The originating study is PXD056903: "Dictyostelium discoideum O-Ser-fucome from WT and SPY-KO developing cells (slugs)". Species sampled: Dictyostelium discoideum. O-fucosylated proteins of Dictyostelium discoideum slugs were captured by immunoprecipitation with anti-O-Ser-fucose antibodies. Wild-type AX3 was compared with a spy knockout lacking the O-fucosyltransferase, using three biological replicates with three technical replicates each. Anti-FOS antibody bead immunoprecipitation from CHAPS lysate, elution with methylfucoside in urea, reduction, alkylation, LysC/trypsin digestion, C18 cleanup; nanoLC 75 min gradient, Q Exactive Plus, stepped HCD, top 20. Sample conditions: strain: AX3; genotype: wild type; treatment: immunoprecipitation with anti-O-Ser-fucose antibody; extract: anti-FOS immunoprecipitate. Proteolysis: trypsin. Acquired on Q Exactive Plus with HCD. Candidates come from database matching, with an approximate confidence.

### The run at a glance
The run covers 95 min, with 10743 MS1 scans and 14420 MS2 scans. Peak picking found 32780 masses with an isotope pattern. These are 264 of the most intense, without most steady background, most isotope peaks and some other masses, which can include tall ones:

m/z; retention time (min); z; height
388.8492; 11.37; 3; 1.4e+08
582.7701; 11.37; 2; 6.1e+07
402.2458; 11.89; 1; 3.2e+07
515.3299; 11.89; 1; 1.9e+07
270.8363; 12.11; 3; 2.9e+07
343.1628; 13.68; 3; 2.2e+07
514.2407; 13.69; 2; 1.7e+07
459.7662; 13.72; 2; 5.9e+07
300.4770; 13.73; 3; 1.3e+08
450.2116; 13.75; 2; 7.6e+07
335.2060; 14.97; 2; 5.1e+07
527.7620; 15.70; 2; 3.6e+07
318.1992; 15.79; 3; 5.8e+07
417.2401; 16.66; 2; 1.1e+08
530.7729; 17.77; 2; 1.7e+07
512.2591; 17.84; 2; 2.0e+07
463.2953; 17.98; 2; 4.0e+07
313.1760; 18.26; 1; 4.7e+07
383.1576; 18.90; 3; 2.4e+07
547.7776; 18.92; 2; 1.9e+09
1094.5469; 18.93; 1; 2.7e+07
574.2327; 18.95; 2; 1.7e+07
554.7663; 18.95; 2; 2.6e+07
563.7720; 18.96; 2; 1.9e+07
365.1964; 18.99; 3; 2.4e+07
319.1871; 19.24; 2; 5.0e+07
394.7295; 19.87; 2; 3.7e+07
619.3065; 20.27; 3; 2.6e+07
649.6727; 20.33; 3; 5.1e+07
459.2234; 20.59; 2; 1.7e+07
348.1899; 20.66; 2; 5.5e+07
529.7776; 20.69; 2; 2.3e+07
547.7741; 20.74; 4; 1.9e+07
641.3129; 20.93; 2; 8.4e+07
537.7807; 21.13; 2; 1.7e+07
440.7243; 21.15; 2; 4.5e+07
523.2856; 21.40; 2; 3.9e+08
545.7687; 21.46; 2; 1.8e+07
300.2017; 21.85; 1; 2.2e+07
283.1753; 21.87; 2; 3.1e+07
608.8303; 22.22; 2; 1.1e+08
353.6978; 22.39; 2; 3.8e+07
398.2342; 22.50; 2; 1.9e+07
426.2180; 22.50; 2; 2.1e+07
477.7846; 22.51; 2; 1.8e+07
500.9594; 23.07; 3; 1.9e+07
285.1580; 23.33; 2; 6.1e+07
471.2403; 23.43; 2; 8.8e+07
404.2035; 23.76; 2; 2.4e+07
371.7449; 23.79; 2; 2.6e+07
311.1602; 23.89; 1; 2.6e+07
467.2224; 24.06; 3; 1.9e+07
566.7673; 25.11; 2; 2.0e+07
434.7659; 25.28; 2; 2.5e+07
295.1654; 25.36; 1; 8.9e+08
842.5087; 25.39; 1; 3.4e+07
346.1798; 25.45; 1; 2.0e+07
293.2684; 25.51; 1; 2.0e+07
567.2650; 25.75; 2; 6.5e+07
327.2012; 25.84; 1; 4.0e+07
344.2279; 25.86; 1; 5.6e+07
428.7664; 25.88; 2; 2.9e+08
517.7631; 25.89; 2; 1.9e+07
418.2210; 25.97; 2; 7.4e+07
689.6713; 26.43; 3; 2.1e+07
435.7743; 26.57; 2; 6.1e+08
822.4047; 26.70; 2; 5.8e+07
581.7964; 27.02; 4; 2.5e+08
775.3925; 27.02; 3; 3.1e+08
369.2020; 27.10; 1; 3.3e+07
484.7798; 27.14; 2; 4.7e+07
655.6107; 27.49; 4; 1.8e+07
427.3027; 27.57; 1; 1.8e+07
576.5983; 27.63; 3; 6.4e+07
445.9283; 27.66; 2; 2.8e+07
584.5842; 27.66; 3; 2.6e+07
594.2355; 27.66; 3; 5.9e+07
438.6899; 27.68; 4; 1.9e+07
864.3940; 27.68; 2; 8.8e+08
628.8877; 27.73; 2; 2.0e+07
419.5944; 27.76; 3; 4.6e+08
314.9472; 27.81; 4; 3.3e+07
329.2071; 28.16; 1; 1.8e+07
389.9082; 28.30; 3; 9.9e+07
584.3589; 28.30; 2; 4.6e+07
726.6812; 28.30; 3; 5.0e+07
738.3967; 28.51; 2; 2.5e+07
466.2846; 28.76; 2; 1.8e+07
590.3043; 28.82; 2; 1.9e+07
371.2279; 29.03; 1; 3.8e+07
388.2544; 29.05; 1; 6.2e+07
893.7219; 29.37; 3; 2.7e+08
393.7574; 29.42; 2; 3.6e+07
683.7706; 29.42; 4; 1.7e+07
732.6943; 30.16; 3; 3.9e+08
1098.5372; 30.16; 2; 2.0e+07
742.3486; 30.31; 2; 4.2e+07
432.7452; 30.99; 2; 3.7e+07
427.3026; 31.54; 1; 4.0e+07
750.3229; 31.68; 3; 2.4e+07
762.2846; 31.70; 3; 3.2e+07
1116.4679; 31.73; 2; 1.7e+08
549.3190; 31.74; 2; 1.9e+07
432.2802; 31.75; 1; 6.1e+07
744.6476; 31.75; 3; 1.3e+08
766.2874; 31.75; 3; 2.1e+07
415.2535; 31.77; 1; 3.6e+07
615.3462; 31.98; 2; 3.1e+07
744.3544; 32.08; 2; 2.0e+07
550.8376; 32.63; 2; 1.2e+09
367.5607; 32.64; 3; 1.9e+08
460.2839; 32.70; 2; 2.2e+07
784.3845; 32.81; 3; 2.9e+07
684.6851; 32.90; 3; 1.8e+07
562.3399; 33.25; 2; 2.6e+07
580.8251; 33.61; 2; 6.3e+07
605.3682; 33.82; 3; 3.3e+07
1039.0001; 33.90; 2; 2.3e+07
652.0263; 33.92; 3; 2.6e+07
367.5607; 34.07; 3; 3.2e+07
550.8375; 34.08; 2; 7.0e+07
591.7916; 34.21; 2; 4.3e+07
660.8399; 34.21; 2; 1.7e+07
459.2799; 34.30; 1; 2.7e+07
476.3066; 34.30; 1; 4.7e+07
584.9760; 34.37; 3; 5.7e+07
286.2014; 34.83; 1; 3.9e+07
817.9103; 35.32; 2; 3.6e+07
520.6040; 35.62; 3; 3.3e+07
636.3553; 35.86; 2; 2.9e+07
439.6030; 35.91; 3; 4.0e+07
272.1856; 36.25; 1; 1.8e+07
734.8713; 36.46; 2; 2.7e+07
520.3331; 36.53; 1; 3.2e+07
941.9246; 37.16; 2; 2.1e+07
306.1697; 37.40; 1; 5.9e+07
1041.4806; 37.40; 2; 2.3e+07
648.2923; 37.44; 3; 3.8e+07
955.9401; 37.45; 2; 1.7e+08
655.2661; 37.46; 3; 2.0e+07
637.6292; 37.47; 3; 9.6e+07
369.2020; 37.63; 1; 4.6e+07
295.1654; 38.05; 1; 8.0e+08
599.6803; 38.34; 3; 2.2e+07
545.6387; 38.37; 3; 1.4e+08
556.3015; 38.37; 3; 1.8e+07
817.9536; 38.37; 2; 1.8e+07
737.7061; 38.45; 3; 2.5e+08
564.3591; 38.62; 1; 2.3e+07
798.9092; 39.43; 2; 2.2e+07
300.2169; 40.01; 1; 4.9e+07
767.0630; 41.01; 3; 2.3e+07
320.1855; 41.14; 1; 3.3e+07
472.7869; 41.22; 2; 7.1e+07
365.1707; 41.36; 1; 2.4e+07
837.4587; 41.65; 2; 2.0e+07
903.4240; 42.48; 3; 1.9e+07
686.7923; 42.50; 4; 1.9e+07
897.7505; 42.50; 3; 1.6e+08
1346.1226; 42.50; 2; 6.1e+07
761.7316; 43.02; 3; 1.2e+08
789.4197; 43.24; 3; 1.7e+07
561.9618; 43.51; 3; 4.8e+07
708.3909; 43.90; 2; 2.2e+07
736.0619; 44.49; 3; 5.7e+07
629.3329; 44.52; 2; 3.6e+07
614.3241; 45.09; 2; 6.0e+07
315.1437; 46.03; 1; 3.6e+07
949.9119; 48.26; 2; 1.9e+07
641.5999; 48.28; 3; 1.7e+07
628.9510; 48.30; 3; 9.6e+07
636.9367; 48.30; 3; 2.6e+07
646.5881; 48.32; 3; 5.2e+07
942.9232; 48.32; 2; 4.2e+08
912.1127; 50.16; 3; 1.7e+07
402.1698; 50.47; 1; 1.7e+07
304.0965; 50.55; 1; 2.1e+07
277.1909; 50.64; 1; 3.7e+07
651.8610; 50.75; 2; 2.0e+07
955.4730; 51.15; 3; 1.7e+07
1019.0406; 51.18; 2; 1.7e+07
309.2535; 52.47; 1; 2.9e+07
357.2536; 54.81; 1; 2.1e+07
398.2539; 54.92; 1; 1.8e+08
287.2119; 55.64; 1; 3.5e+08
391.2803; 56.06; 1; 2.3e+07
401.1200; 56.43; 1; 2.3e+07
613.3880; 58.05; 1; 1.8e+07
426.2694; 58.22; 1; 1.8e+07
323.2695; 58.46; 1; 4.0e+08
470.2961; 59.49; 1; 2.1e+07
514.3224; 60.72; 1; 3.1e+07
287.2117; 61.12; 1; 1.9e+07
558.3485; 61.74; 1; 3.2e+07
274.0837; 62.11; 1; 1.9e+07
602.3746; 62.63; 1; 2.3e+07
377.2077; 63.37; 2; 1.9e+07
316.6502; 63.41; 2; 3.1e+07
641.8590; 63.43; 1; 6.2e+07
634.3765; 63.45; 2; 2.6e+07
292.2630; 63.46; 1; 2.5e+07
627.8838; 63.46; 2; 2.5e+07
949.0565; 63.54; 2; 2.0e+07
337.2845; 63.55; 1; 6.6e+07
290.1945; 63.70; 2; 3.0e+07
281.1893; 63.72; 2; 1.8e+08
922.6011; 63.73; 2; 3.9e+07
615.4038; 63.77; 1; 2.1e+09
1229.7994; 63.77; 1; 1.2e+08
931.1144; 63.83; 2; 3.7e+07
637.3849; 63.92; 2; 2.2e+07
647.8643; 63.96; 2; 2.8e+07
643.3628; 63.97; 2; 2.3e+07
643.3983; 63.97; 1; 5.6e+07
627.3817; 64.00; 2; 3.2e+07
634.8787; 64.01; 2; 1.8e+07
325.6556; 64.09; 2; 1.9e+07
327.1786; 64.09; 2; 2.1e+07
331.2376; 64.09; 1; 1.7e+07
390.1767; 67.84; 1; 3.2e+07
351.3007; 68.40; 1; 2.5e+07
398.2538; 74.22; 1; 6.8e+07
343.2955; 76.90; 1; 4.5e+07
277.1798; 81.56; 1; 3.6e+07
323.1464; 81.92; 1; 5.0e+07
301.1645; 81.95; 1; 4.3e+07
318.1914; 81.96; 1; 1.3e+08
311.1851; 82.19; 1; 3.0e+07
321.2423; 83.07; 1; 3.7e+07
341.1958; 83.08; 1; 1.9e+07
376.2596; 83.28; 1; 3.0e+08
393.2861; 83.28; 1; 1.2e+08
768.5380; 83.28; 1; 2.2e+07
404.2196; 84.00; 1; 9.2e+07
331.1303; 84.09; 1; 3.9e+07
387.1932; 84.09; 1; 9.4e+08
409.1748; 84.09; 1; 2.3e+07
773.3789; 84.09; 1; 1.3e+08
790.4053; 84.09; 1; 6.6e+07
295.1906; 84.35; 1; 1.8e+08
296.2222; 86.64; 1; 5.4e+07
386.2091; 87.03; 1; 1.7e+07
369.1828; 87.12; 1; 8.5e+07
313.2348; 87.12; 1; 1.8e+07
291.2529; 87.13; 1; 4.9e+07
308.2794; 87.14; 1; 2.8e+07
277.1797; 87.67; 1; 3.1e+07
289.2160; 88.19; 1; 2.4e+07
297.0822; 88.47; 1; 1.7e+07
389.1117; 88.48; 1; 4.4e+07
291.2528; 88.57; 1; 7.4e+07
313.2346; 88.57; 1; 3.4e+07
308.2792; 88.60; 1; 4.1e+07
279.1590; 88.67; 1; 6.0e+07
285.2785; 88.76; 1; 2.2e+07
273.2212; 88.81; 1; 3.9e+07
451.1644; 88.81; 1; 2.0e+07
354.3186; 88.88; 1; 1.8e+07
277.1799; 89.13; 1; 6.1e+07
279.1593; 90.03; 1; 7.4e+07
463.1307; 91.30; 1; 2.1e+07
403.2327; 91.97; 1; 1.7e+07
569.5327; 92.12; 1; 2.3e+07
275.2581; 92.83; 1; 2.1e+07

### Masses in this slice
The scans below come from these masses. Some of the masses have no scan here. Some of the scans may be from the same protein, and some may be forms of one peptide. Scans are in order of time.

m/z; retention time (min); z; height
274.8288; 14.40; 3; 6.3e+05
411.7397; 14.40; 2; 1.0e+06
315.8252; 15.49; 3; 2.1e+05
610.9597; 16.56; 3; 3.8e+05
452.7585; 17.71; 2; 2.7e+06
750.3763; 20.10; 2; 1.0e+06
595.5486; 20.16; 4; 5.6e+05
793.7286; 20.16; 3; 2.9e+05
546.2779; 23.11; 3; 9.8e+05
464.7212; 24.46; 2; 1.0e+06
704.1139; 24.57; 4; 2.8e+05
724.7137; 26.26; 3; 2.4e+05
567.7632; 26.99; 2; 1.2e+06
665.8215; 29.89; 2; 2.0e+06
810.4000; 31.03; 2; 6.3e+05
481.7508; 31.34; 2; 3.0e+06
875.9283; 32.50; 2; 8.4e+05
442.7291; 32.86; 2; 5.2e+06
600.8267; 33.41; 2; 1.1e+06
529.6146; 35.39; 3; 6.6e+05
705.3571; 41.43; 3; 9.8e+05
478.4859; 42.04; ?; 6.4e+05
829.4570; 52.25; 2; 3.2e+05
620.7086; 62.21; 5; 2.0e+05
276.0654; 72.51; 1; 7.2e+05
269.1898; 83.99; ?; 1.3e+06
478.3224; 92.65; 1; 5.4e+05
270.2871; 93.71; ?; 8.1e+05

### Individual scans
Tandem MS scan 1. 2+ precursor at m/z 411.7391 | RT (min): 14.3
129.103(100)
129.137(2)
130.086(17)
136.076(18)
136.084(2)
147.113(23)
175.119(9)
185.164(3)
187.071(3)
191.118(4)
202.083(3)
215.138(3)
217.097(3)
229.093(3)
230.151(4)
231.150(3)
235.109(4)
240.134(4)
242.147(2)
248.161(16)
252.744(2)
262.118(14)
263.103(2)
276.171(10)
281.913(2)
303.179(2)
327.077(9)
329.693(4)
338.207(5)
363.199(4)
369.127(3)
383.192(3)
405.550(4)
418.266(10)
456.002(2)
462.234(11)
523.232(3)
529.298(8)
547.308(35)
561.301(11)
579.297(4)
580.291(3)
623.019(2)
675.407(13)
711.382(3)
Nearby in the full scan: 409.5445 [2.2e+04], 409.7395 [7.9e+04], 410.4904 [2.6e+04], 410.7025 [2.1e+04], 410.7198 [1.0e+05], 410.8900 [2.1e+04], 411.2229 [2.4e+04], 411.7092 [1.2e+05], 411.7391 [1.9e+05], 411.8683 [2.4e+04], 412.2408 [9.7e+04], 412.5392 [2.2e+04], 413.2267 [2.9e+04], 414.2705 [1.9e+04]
Best hit: FKEGLTK - 0.99
Source protein: Recoverin family protein DDB_G0274781 (DDB_G0274781, Q86A72)
Marked peaks: y1-H2O (129.103), y1-NH3 (130.086), y1 (147.113), y2-H2O (230.151), y2 (248.161), b2 (276.171), y6-NH3^2 (329.693), y6^2 (338.207), y4 (418.266), b4 (462.234), y5-H2O (529.298), y5 (547.308), y6 (675.407)

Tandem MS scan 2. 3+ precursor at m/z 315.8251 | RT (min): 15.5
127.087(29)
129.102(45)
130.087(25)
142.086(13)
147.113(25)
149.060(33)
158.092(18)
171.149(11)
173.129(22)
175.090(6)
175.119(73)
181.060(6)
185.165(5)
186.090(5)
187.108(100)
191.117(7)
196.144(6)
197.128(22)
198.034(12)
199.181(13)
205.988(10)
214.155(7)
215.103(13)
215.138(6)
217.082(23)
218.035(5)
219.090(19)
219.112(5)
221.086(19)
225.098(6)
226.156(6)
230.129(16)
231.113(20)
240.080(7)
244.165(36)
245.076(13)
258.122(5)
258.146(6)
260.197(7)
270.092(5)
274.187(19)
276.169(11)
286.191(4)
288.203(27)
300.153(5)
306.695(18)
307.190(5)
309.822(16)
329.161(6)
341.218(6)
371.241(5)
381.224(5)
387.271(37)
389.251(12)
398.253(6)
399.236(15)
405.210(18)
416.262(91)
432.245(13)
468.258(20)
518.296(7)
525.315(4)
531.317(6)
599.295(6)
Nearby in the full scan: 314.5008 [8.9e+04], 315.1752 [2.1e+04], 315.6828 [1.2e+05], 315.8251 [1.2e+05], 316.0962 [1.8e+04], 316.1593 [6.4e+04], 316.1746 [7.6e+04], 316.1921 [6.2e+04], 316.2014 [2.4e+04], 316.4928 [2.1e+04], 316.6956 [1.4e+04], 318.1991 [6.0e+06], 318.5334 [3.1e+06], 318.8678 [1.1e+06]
Best hit: QFAMSHPK - 0.90
Source protein: Recoverin family protein DDB_G0274781 (DDB_G0274781, Q86A72)
Marked peaks: y1-H2O (129.102), y1-NH3 (130.087), y1 (147.113), y3^2 (191.117), y2-H2O (226.156), y2 (244.165), b2-H2O (258.122), y5^2 (300.153), p-H2O^3 (309.822), b3-H2O (329.161), y3 (381.224), y4 (468.258), y5 (599.295)

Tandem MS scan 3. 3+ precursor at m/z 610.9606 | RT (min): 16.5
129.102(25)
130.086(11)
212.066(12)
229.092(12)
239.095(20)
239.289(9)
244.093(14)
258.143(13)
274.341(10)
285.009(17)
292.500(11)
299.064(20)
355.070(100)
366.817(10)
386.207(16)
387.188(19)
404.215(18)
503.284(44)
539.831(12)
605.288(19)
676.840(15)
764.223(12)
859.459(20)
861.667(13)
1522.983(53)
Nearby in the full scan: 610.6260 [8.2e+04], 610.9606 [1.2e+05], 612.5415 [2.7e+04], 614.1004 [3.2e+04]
Best hit: NNKQENQDENLVQEK at M+1 - 0.90
Source protein: cAMP-inducible prespore protein D7 (D7, P54682)
Marked peaks: y1-H2O (129.102), y1-NH3 (130.086), b2-NH3 (212.066), b2 (229.092), y2-H2O (258.143), y3-H2O (386.207), y3-NH3 (387.188), y3 (404.215), y4 (503.284), y7 (859.459)

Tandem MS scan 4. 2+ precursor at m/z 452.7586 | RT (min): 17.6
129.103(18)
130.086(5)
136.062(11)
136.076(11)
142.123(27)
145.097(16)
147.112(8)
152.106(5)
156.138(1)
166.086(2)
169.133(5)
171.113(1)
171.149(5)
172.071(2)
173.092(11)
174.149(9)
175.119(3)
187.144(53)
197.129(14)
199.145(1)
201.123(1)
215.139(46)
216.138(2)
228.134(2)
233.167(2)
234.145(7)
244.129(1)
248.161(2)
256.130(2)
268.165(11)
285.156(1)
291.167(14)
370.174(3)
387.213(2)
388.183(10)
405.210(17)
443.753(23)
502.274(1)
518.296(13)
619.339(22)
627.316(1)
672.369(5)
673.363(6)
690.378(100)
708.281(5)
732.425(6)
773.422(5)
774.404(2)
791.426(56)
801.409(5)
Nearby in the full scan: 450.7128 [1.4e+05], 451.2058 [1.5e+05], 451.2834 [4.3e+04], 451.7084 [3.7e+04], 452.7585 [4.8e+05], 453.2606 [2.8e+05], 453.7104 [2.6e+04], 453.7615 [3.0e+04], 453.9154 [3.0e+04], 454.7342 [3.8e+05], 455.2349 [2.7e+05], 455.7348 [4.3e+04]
Best hit: ITATLNGSK - 0.99
Source protein: Recoverin family protein DDB_G0274781 (DDB_G0274781, Q86A72)
Marked peaks: y1-H2O (129.103), y1-NH3 (130.086), internal TA-CO (145.097), y1 (147.112), internal NG (172.071), internal TA (173.092), a2 (187.144), b2-H2O (197.129), b2 (215.139), internal LN (228.134), y2 (234.145), b3-H2O (268.165), internal LNG (285.156), y3 (291.167), y8-H2O^2 (387.213), y4-NH3 (388.183), y4 (405.210), p-H2O^2 (443.753), y5 (518.296), y6 (619.339), y7-H2O (672.369), y7 (690.378), y8-H2O (773.422), y8-NH3 (774.404), y8 (791.426)

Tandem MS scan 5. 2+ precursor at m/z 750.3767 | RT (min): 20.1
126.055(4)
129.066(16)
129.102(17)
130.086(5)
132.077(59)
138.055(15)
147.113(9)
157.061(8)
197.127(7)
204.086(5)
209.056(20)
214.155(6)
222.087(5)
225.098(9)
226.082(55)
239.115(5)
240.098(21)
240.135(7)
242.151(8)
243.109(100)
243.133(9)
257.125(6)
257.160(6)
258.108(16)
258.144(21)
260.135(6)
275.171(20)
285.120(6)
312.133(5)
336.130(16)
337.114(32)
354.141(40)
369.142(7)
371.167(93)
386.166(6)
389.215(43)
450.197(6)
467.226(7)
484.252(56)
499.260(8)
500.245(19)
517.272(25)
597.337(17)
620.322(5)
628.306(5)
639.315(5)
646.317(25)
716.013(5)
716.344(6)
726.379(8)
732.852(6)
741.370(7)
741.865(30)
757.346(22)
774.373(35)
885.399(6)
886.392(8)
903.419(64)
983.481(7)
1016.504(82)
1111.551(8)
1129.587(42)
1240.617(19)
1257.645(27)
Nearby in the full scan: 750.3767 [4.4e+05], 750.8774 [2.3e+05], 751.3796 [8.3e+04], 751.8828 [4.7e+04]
Best hit: NQQLLEQEQNQK - 0.99
Source protein: cAMP-inducible prespore protein D7 (D7, P54682)
Marked peaks: y1-H2O (129.102), y1-NH3 (130.086), y1 (147.113), internal QL-CO (214.155), b2-H2O (225.098), b2-NH3 (226.082), internal EQ-H2O (240.098), internal QL (242.151), b2 (243.109), internal LE (243.133), internal QQ (257.125), y2-H2O (257.160), internal EQ (258.108), y2-NH3 (258.144), y2 (275.171), b3-NH3 (354.141), b3 (371.167), internal QEQ (386.166), y3 (389.215), b4-NH3 (467.226), b4 (484.252), y4-H2O (499.260), y4-NH3 (500.245), y4 (517.272), b5 (597.337), y10-H2O^2 (620.322), y5-H2O (628.306), y5 (646.317), b6 (726.379), p-H2O^2 (741.370), p-NH3^2 (741.865), y6-NH3 (757.346), y6 (774.373), y7-H2O (885.399), y7-NH3 (886.392), y7 (903.419), b8 (983.481), y8 (1016.504), b9 (1111.551), y9 (1129.587), y10-NH3 (1240.617), y10 (1257.645)

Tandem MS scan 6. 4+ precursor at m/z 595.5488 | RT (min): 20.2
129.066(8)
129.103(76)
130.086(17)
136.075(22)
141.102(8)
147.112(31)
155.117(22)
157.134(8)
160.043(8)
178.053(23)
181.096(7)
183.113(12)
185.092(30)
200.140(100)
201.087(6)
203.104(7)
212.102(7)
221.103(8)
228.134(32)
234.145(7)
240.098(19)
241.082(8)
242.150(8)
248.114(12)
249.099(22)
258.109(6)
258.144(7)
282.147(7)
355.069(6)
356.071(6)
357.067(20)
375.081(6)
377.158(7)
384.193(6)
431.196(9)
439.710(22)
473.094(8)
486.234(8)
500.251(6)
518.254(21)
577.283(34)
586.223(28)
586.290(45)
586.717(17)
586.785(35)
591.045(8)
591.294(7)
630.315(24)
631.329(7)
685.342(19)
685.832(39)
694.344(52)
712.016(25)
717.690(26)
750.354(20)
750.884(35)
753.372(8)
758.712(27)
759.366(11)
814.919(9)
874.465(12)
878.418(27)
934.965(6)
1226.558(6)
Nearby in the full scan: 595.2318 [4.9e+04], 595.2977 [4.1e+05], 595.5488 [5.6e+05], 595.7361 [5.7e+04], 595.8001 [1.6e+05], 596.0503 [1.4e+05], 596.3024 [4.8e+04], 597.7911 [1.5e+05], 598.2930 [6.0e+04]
Best hit: NIQHEQQIQEQQDKLNQEK at M+1 - 0.99
Source protein: cAMP-inducible prespore protein D7 (D7, P54682)
Marked peaks: y1-H2O (129.103), y1-NH3 (130.086), y1 (147.112), a2 (200.140), b2 (228.134), internal EQ-H2O (240.098), internal IQ (242.150), internal EQ (258.109), y2-H2O (258.144), b7-NH3^2 (431.196), b7^2 (439.710), y4-H2O (500.251), y4 (518.254), y14^3 (586.290), p-NH3^4 (591.045), p-NH3^4 M+1 (591.294), y10^2 (630.315), y5 (631.329), y11-H2O^2 (685.342), y11-NH3^2 (685.832), y11^2 (694.344), y17^3 (717.690), b6 (750.354), y12^2 (750.884), y13^2 (814.919), y7 (874.465), b7 (878.418), y15-NH3^2 (934.965)

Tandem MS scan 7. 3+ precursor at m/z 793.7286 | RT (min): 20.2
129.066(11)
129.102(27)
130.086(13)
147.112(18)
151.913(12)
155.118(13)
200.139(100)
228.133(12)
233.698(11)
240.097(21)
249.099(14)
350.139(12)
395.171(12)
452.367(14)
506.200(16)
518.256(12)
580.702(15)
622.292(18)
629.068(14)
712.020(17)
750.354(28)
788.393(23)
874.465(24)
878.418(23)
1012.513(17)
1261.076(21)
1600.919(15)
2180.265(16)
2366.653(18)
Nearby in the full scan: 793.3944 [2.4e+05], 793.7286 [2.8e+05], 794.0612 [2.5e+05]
Best hit: NIQHEQQIQEQQDKLNQEK at M+1 - 0.90
Source protein: cAMP-inducible prespore protein D7 (D7, P54682)
Marked peaks: y1-H2O (129.102), y1-NH3 (130.086), y1 (147.112), a2 (200.139), b2 (228.133), y4 (518.256), b5 (622.292), b6 (750.354), y7 (874.465), b7 (878.418)

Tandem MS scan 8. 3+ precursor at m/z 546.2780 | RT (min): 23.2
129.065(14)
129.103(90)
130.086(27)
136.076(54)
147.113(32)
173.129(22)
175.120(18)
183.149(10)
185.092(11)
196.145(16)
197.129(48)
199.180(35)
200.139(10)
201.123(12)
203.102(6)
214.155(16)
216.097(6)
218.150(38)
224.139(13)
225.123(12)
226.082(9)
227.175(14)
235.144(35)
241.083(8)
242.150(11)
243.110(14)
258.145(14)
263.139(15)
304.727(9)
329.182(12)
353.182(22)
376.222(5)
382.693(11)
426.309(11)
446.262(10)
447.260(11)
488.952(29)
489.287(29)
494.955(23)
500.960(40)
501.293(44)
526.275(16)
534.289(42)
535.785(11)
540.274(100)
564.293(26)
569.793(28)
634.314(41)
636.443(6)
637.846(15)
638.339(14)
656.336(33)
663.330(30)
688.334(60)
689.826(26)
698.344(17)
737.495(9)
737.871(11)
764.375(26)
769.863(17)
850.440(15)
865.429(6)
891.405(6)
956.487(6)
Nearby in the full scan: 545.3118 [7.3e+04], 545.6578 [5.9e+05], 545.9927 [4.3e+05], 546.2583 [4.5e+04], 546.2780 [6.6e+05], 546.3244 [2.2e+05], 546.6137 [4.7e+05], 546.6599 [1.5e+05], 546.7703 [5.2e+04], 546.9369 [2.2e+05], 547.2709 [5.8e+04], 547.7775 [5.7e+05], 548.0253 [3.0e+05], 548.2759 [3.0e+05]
Best hit: QLQESTNFDKVEAK - 0.99
Source protein: Recoverin family protein DDB_G0274781 (DDB_G0274781, Q86A72)
Marked peaks: y1-H2O (129.103), y1-NH3 (130.086), y1 (147.113), y2-H2O (200.139), y2-NH3 (201.123), a2 (214.155), y2 (218.150), b2-H2O (224.139), b2-NH3 (225.123), b2 (242.150), y3-H2O (329.182), b3-NH3 (353.182), y4 (446.262), y9^2 (526.275), p-H2O^3 (540.274), y10^2 (569.793), y11^2 (634.314), y12-NH3^2 (689.826), y12^2 (698.344)

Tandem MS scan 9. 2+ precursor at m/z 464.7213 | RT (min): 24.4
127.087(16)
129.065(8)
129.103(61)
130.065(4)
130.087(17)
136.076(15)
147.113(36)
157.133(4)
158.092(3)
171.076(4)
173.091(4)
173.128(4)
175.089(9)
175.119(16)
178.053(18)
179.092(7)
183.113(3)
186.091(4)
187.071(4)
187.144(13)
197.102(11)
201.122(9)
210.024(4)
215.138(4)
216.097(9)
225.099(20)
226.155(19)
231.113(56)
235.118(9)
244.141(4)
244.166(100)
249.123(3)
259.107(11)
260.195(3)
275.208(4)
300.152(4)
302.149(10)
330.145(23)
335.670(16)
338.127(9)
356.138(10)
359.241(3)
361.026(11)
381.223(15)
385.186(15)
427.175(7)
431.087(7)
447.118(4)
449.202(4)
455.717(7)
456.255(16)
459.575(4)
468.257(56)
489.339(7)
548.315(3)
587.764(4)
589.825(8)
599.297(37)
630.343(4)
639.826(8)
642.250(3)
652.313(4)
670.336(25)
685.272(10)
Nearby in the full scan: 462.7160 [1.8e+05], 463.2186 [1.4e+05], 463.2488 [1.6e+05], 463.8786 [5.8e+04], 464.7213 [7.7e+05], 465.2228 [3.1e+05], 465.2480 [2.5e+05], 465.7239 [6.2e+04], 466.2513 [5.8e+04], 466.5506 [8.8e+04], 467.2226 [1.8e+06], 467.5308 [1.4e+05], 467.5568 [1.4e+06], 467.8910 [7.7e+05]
Relative to scan 2, this peptide measures about 17.03 Da lighter. Shared peaks include that scan's y1, y2, y3, y4, y5 and y5^2.
Best hit: [-17.0265]-QFAMSHPK - 0.99
Source protein: Recoverin family protein DDB_G0274781 (DDB_G0274781, Q86A72)
Marked peaks: y1-H2O (129.103), y1-NH3 (130.087), y1 (147.113), internal SH-CO (197.102), internal SH (225.099), y2-H2O (226.155), a2 (231.113), internal HP (235.118), y2 (244.166), b2 (259.107), y5^2 (300.152), a3 (302.149), b3 (330.145), y6^2 (335.670), internal MSH-H2O (338.127), internal MSH (356.138), y3 (381.223), internal AMSH (427.175), p-H2O^2 (455.717), y4 (468.257), y5 (599.297), y6 (670.336), b6 (685.272)

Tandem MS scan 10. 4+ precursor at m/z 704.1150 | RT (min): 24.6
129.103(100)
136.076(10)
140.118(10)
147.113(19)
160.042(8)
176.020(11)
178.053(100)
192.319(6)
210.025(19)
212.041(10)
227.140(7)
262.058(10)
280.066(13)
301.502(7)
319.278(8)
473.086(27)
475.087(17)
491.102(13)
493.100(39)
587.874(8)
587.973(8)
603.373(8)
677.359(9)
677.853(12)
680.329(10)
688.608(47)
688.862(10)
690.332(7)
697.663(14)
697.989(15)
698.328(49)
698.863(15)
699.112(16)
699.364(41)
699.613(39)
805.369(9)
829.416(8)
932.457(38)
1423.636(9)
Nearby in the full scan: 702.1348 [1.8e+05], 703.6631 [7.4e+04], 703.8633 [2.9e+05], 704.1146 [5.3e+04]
Best hit: no reliable match

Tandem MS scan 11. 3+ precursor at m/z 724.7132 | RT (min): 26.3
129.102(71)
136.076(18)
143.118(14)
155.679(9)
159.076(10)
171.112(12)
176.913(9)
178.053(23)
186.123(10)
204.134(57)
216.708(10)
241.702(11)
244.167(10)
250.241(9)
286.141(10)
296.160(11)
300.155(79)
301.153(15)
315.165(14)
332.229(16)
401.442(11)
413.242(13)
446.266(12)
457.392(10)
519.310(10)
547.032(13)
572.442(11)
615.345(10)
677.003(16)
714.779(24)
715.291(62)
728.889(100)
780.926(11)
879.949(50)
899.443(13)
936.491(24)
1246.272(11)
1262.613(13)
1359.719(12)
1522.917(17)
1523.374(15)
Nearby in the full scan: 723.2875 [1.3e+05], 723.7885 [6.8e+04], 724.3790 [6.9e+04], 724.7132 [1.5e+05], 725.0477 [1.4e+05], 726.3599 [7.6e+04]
Best hit: ADIINSTPPTTATSPSVADKGK at M+1 - 0.90
Source protein: 26S proteasome non-ATPase regulatory subunit 7 (psmD7, Q54WI8)
Marked peaks: y1-H2O (129.102), internal VA-CO (143.118), a2 (159.076), internal VA (171.112), y2-H2O (186.123), y2 (204.134), internal STP (286.141), internal TPP (296.160), b3 (300.155), internal DKG (301.153), internal INS (315.165), y3 (332.229), b4 (413.242), y15^2 (728.889), y18^2 (879.949), y19^2 (936.491), y14 (1359.719)

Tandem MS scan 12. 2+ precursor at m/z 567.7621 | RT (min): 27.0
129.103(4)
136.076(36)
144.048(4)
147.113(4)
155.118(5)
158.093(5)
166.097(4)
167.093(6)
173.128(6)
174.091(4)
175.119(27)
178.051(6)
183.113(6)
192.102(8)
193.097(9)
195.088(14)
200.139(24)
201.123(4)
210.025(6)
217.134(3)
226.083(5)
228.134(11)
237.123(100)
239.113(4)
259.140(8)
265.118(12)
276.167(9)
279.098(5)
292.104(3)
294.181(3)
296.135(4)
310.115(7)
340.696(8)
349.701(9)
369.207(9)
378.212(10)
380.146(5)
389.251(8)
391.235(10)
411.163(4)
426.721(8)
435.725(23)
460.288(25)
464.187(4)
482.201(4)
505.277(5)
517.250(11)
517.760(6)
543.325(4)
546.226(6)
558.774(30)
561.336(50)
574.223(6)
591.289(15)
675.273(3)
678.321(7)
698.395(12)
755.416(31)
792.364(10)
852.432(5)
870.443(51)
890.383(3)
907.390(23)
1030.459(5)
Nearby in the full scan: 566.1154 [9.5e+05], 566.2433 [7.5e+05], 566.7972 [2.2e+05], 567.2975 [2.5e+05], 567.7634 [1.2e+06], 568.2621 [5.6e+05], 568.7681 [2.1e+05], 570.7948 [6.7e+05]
Best hit: NLDNSPFGDR - 0.99
Source protein: Recoverin family protein DDB_G0274781 (DDB_G0274781, Q86A72)
Marked peaks: y1-NH3 (158.093), y1 (175.119), a2 (200.139), b2 (228.134), y5 (591.289), y6 (678.321), y7 (792.364), y8 (907.390)

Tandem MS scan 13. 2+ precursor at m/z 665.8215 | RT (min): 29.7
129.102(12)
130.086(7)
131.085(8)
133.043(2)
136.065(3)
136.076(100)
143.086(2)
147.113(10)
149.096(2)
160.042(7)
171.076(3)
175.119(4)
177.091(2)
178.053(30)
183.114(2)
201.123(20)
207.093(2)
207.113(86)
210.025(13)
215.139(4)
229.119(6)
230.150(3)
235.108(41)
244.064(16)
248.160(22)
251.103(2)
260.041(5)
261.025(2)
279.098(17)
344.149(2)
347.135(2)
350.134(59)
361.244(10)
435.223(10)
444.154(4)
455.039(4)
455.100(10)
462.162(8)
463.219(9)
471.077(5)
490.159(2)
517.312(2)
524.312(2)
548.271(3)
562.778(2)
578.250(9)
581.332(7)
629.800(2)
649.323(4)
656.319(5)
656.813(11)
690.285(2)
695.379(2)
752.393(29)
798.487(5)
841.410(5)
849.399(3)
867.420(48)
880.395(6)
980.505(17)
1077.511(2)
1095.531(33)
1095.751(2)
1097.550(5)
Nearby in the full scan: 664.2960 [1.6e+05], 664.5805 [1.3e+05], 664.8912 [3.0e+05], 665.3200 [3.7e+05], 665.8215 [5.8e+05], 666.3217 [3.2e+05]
Best hit: AYDIDGNGYITK at M+1 - 0.99
Source protein: Recoverin family protein DDB_G0274781 (DDB_G0274781, Q86A72)
Marked peaks: y1-H2O (129.102), y1-NH3 (130.086), imm(Y) (136.076), y1 (147.113), internal DI-CO (201.123), a2 (207.113), internal IT (215.139), internal DI (229.119), y2-H2O (230.150), b2 (235.108), y2 (248.160), internal YD-CO (251.103), internal YD (279.098), b3 (350.134), y3 (361.244), a4 (435.223), b4 (463.219), y4 (524.312), y10^2 (548.271), b5 (578.250), y5 (581.332), y11^2 (629.800), p-H2O^2 (656.319), p-NH3^2 (656.813), y6 (695.379), y7 (752.393), y8 (867.420), y9 (980.505), y10-H2O (1077.511), y10 (1095.531)

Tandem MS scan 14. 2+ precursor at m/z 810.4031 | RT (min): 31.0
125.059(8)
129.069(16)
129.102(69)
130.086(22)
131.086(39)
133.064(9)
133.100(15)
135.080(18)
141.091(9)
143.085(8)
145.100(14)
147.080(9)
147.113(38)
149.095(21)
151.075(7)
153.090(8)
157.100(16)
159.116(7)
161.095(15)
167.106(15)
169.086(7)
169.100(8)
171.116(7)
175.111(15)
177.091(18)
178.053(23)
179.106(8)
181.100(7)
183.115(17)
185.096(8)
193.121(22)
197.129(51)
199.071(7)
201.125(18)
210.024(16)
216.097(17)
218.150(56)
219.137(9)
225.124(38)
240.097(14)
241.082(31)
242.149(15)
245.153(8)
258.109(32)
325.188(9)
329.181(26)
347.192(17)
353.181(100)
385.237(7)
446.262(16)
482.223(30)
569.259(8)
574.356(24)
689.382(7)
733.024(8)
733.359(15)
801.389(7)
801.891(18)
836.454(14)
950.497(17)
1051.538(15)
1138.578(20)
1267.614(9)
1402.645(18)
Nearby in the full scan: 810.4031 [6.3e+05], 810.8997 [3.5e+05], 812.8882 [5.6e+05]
Against scan 8, this peptide measures about 17.02 Da lighter. Recurring here: scan 8's y1, y2 and y4. Shifted by that mass: that scan's b2 to 225.124.
Best hit: [-17.0265]-QLQESTNFDKVEAK - 0.99
Source protein: Recoverin family protein DDB_G0274781 (DDB_G0274781, Q86A72)
Marked peaks: y1-H2O (129.102), y1-NH3 (130.086), y1 (147.113), a2 (197.129), y2-NH3 (201.125), internal TN (216.097), y2 (218.150), b2 (225.124), internal QE-H2O (240.097), internal LQ (242.149), internal QE (258.109), a3 (325.188), y3-H2O (329.181), y3 (347.192), b3 (353.181), y4 (446.262), b4 (482.223), b5 (569.259), y5 (574.356), y6 (689.382), p-H2O^2 (801.389), p-NH3^2 (801.891), y7 (836.454), y8 (950.497), y9 (1051.538), y10 (1138.578), y11 (1267.614), b12 (1402.645)

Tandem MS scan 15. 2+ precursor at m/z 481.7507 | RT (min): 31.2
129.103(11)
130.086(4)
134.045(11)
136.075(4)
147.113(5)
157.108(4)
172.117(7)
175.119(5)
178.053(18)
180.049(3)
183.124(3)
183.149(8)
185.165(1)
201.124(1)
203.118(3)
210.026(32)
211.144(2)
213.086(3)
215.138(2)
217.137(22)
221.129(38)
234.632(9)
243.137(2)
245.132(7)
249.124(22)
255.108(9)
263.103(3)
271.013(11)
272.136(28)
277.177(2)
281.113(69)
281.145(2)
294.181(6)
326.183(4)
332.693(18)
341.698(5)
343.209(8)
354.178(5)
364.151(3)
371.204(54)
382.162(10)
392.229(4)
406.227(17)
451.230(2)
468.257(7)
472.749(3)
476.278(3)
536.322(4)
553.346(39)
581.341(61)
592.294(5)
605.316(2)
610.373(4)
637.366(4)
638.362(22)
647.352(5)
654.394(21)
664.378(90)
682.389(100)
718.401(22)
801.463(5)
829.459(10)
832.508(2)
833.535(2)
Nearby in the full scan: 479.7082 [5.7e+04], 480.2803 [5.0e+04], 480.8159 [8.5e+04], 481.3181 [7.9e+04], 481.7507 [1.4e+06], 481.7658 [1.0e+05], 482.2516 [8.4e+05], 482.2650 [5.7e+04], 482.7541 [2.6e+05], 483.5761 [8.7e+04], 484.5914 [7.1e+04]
Best hit: RDVPITFD - 0.99
Source protein: Recoverin family protein DDB_G0274781 (DDB_G0274781, Q86A72)
Marked peaks: y1 (134.045), internal PI-CO (183.149), internal PI (211.144), internal IT (215.138), internal TF-CO (221.129), b4^2 (234.632), internal TF (249.124), b2-NH3 (255.108), y2-H2O (263.103), b2 (272.136), y2 (281.113), b6-H2O^2 (332.693), b6^2 (341.698), a3 (343.209), b3-NH3 (354.178), y3-H2O (364.151), b3 (371.204), y3 (382.162), b7-H2O^2 (406.227), b4-NH3 (451.230), b4 (468.257), p-H2O^2 (472.749), a5 (553.346), b5 (581.341), y5 (592.294), a6 (654.394), b6-H2O (664.378), b6 (682.389), a7 (801.463), b7 (829.459)

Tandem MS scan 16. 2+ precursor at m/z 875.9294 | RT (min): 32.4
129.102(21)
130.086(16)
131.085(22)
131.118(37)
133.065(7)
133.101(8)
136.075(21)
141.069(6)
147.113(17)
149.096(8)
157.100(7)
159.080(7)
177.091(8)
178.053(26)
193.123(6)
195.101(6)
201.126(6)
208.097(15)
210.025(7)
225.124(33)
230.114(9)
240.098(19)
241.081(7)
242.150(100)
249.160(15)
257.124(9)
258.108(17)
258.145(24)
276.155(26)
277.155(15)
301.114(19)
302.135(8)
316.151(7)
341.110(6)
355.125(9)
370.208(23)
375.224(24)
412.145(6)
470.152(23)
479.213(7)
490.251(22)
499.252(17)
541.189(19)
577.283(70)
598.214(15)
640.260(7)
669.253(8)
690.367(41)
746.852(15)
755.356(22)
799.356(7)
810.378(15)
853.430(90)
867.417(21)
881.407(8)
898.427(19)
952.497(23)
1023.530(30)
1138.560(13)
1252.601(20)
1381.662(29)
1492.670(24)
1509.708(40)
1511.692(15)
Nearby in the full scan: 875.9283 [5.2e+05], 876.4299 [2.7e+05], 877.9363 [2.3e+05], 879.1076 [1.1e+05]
Best hit: IQQENDAVYLSDVEK - 0.99
Source protein: cAMP-inducible prespore protein D7 (D7, P54682)
Marked peaks: y1-H2O (129.102), y1-NH3 (130.086), imm(Y) (136.075), y1 (147.113), b2-NH3 (225.124), internal QE-CO (230.114), internal QE-H2O (240.098), b2 (242.150), internal YL-CO (249.160), internal QQ (257.124), internal QE (258.108), y2-H2O (258.145), y2 (276.155), internal YL (277.155), internal NDA (301.114), internal SDV (302.135), internal LSD (316.151), b3 (370.208), y3 (375.224), internal YLSD (479.213), y4 (490.251), b4 (499.252), y5 (577.283), y6 (690.367), y13^2 (755.356), b7 (799.356), y14-H2O^2 (810.378), y7 (853.430), p-NH3^2 (867.417), b8-NH3 (881.407), b8 (898.427), y8 (952.497), y9 (1023.530), y10 (1138.560), y11 (1252.601), y13-NH3 (1492.670), y13 (1509.708)

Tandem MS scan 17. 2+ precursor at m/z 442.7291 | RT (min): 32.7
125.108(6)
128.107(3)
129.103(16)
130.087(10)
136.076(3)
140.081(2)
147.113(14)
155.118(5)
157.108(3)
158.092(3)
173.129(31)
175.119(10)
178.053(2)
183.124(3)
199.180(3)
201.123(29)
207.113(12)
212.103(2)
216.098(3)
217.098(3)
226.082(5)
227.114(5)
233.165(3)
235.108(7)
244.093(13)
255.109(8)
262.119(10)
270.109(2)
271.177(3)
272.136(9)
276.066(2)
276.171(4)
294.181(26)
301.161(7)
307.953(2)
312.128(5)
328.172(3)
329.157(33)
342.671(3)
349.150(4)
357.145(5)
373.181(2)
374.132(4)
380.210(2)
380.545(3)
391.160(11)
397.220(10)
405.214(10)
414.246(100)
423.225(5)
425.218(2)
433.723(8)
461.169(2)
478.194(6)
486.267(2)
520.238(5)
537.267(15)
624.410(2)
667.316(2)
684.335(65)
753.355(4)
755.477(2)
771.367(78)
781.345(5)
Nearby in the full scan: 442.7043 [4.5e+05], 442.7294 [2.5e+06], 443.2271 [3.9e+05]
Best hit: LSFNEFK - 0.99
Source protein: Recoverin family protein DDB_G0274781 (DDB_G0274781, Q86A72)
Marked peaks: y1-H2O (129.103), y1-NH3 (130.087), y1 (147.113), a2 (173.129), b2 (201.123), internal SF-CO (207.113), internal NE-CO (216.098), internal SF-H2O (217.098), internal NE-H2O (226.082), internal SF (235.108), internal NE (244.093), internal FN (262.119), y2-H2O (276.171), y2 (294.181), y5^2 (342.671), internal SFN (349.150), internal FNE (391.160), y3-H2O (405.214), y3 (423.225), p-H2O^2 (433.723), internal SFNE (478.194), y4-NH3 (520.238), y4 (537.267), y5 (684.335), y6-H2O (753.355), y6 (771.367)

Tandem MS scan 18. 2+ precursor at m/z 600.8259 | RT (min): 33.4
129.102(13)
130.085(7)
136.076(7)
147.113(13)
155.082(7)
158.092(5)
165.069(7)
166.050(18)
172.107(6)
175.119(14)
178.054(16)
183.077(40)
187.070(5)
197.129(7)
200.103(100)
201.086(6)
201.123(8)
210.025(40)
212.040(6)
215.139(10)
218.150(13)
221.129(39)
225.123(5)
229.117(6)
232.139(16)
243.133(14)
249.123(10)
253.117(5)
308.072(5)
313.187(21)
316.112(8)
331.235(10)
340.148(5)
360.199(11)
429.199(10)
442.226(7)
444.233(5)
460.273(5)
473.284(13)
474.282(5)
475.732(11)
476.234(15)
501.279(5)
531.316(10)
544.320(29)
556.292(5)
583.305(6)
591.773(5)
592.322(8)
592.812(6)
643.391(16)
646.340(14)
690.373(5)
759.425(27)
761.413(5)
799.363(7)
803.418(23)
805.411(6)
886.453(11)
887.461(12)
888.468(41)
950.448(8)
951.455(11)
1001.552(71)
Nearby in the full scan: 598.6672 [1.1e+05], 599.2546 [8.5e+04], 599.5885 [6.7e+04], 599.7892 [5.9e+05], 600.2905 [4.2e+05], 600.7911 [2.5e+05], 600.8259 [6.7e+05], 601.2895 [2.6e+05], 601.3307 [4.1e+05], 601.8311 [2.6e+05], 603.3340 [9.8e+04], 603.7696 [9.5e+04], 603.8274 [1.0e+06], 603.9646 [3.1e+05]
Best hit: AQLELDAELAK - 0.99
Source protein: cAMP-inducible prespore protein D7 (D7, P54682)
Marked peaks: y1-H2O (129.102), y1-NH3 (130.085), y1 (147.113), a2 (172.107), b2-NH3 (183.077), internal DA (187.070), b2 (200.103), internal AE (201.086), y2-NH3 (201.123), internal LE-CO (215.139), y2 (218.150), internal LE-H2O (225.123), internal LD (229.117), internal LE (243.133), b3 (313.187), internal DAE (316.112), y3 (331.235), internal ELDA (429.199), b4 (442.226), y4 (460.273), y9^2 (501.279), y5 (531.316), y6 (646.340), y7 (759.425), y8 (888.468), y9 (1001.552)
Probable co-eluting peptide: TFM[+15.9949]C[+57.0215]VALQGR, 2+, precursor 599.79. Ions: y1 (175.119), y2 (232.139), b2 (249.123), y3 (360.199), y4 (473.284), y5 (544.320), y6 (643.391), y7 (803.418)

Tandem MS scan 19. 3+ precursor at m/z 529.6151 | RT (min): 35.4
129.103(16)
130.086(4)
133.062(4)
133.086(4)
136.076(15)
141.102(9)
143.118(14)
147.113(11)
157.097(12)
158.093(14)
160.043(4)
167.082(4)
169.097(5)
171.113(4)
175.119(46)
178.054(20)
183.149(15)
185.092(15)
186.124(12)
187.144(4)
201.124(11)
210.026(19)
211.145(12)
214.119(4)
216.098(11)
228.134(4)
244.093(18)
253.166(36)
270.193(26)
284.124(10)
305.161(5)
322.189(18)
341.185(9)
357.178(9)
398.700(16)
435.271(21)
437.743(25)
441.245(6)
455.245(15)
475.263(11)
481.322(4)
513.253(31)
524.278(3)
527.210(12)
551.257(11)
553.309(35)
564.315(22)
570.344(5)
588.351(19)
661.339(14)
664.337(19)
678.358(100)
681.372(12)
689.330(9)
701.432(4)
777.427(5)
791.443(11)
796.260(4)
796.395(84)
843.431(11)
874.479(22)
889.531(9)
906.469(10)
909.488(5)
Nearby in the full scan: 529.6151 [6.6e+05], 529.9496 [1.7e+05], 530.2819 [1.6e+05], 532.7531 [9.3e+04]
Best hit: IRPADQDINELFR - 0.99
Source protein: 26S proteasome non-ATPase regulatory subunit 7 (psmD7, Q54WI8)
Marked peaks: internal PA-CO (141.102), y1-NH3 (158.093), internal PA (169.097), y1 (175.119), internal DQ-CO (216.098), internal IN (228.134), internal DQ (244.093), b2-NH3 (253.166), b2 (270.193), internal PAD (284.124), y2-NH3 (305.161), y2 (322.189), b6^2 (341.185), internal QDI (357.178), b7^2 (398.700), y3 (435.271), b8^2 (455.245), internal PADQD (527.210), b5 (553.309), y4 (564.315), b6-NH3 (664.337), y5 (678.358), b6 (681.372), y6 (791.443), b7 (796.395), y7 (906.469), b8 (909.488)

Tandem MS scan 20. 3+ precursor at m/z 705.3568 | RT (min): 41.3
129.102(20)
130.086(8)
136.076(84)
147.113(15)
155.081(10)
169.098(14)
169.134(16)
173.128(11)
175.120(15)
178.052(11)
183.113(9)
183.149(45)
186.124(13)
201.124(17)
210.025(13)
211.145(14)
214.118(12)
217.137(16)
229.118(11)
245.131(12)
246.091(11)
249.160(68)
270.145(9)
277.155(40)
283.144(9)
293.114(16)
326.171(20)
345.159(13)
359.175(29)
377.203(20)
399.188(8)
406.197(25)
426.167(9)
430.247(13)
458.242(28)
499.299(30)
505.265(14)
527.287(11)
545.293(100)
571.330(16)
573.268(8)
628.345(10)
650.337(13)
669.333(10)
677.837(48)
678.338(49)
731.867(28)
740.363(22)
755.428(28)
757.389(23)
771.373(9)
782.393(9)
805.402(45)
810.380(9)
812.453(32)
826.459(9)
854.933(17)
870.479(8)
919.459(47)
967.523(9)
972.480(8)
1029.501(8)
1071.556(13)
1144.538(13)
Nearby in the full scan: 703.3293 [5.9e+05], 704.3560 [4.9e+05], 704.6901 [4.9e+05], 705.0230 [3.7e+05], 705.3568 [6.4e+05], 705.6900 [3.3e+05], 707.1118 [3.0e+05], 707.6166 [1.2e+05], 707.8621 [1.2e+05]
Best hit: LYEVFYDLSNGGKEPLNR - 0.99
Source protein: Recoverin family protein DDB_G0274781 (DDB_G0274781, Q86A72)
Marked peaks: imm(Y) (136.076), y1 (175.120), a2 (249.160), b2 (277.155), b3 (406.197), internal FYD (426.167), y4 (499.299), b4 (505.265), y5 (628.345), y12^2 (650.337), y13^2 (731.867), y14^2 (805.402), y15^2 (854.933), y8 (870.479), y16^2 (919.459), y10 (1071.556)
Probable co-eluting peptide: IMNVIGEPIDGC[+57.0215]GPIPATEK, 3+, precursor 704.36. Ions: y1 (147.113), b2 (245.131), b3 (359.175), y3 (377.203), b4 (458.242), y5 (545.293), b5 (571.330), y7 (755.428), b7 (757.389), y8 (812.453), b9 (967.523), y9 (972.480), y10 (1029.501)

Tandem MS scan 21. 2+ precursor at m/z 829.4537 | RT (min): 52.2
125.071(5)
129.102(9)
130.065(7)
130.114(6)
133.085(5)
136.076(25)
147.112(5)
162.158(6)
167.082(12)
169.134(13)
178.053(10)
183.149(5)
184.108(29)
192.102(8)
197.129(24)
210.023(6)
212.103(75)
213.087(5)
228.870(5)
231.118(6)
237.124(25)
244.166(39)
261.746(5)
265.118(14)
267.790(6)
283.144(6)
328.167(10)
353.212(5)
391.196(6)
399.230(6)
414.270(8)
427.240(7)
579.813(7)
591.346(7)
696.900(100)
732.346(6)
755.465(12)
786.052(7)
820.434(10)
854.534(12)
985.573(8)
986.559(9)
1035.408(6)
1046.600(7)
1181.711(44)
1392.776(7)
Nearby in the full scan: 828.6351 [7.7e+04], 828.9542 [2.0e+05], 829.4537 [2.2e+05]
Best hit: YTPNPVMVIIDVAPK at M+1 - 0.99
Source protein: 26S proteasome non-ATPase regulatory subunit 7 (psmD7, Q54WI8)
Marked peaks: y1-H2O (129.102), imm(Y) (136.076), y1 (147.112), internal PV-CO (169.134), internal PN-CO (184.108), internal PV (197.129), internal PN (212.103), internal VM (231.118), a2 (237.124), y2 (244.166), b2 (265.118), internal PVM (328.167), y4 (414.270), internal PVMV (427.240), y11^2 (591.346), y13^2 (696.900), y7 (755.465), p-NH3^2 (820.434), y8 (854.534), y9 (985.573), y13 (1392.776)

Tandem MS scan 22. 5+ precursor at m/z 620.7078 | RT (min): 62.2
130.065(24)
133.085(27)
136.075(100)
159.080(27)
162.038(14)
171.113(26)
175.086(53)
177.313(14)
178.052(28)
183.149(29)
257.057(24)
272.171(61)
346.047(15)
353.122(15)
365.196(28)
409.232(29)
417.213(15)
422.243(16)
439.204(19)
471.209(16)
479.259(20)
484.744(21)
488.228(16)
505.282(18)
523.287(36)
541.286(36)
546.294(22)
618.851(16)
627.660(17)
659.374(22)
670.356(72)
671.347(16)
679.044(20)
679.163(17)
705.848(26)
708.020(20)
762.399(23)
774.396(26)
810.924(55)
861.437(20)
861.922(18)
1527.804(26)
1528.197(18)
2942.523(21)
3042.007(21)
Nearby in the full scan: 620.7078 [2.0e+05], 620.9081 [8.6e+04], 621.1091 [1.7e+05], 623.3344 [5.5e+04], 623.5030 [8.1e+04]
Best hit: unidentified

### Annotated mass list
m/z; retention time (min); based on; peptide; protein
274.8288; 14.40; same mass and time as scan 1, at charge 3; FKEGLTK; DDB_G0274781
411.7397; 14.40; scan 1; FKEGLTK; DDB_G0274781
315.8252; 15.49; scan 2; QFAMSHPK; DDB_G0274781
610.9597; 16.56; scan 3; NNKQENQDENLVQEK at M+1; D7
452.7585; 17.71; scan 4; ITATLNGSK; DDB_G0274781
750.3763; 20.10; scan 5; NQQLLEQEQNQK; D7
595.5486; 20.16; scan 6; NIQHEQQIQEQQDKLNQEK at M+1; D7
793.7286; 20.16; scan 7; NIQHEQQIQEQQDKLNQEK at M+1; D7
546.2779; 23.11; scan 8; QLQESTNFDKVEAK; DDB_G0274781
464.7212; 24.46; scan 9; [-17.0265]-QFAMSHPK; DDB_G0274781
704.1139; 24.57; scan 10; unlabelled; -
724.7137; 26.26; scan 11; ADIINSTPPTTATSPSVADKGK at M+1; psmD7
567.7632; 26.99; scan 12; NLDNSPFGDR; DDB_G0274781
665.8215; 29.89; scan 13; AYDIDGNGYITK at M+1; DDB_G0274781
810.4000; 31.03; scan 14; [-17.0265]-QLQESTNFDKVEAK; DDB_G0274781
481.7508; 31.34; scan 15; RDVPITFD; DDB_G0274781
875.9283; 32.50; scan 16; IQQENDAVYLSDVEK; D7
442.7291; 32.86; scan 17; LSFNEFK; DDB_G0274781
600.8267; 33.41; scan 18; AQLELDAELAK; D7
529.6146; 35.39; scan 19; IRPADQDINELFR; psmD7
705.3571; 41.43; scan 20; LYEVFYDLSNGGKEPLNR; DDB_G0274781
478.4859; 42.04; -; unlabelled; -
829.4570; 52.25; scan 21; YTPNPVMVIIDVAPK at M+1; psmD7
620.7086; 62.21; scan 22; unlabelled; -
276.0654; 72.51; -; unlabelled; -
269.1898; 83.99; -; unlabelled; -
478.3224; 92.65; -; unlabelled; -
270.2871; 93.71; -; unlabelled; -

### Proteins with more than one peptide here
- Scans 1, 2, 4, 8, 9, 12, 13, 14, 15, 17 and 20: 9 peptides of Recoverin family protein DDB_G0274781 (DDB_G0274781, Q86A72). These scans cover residues 27-40, 42-59, 62-68, 76-85, 125-136 and 194-225 of its 225 residues.
- Scans 3, 5, 6, 7, 16 and 18: 5 peptides of cAMP-inducible prespore protein D7 (D7, P54682). These scans cover residues 767-807 and 820-850 of its 850 residues.
- Scans 11, 19 and 21: 3 peptides of 26S proteasome non-ATPase regulatory subunit 7 (psmD7, Q54WI8). These scans cover residues 99-111, 113-127 and 287-308 of its 325 residues.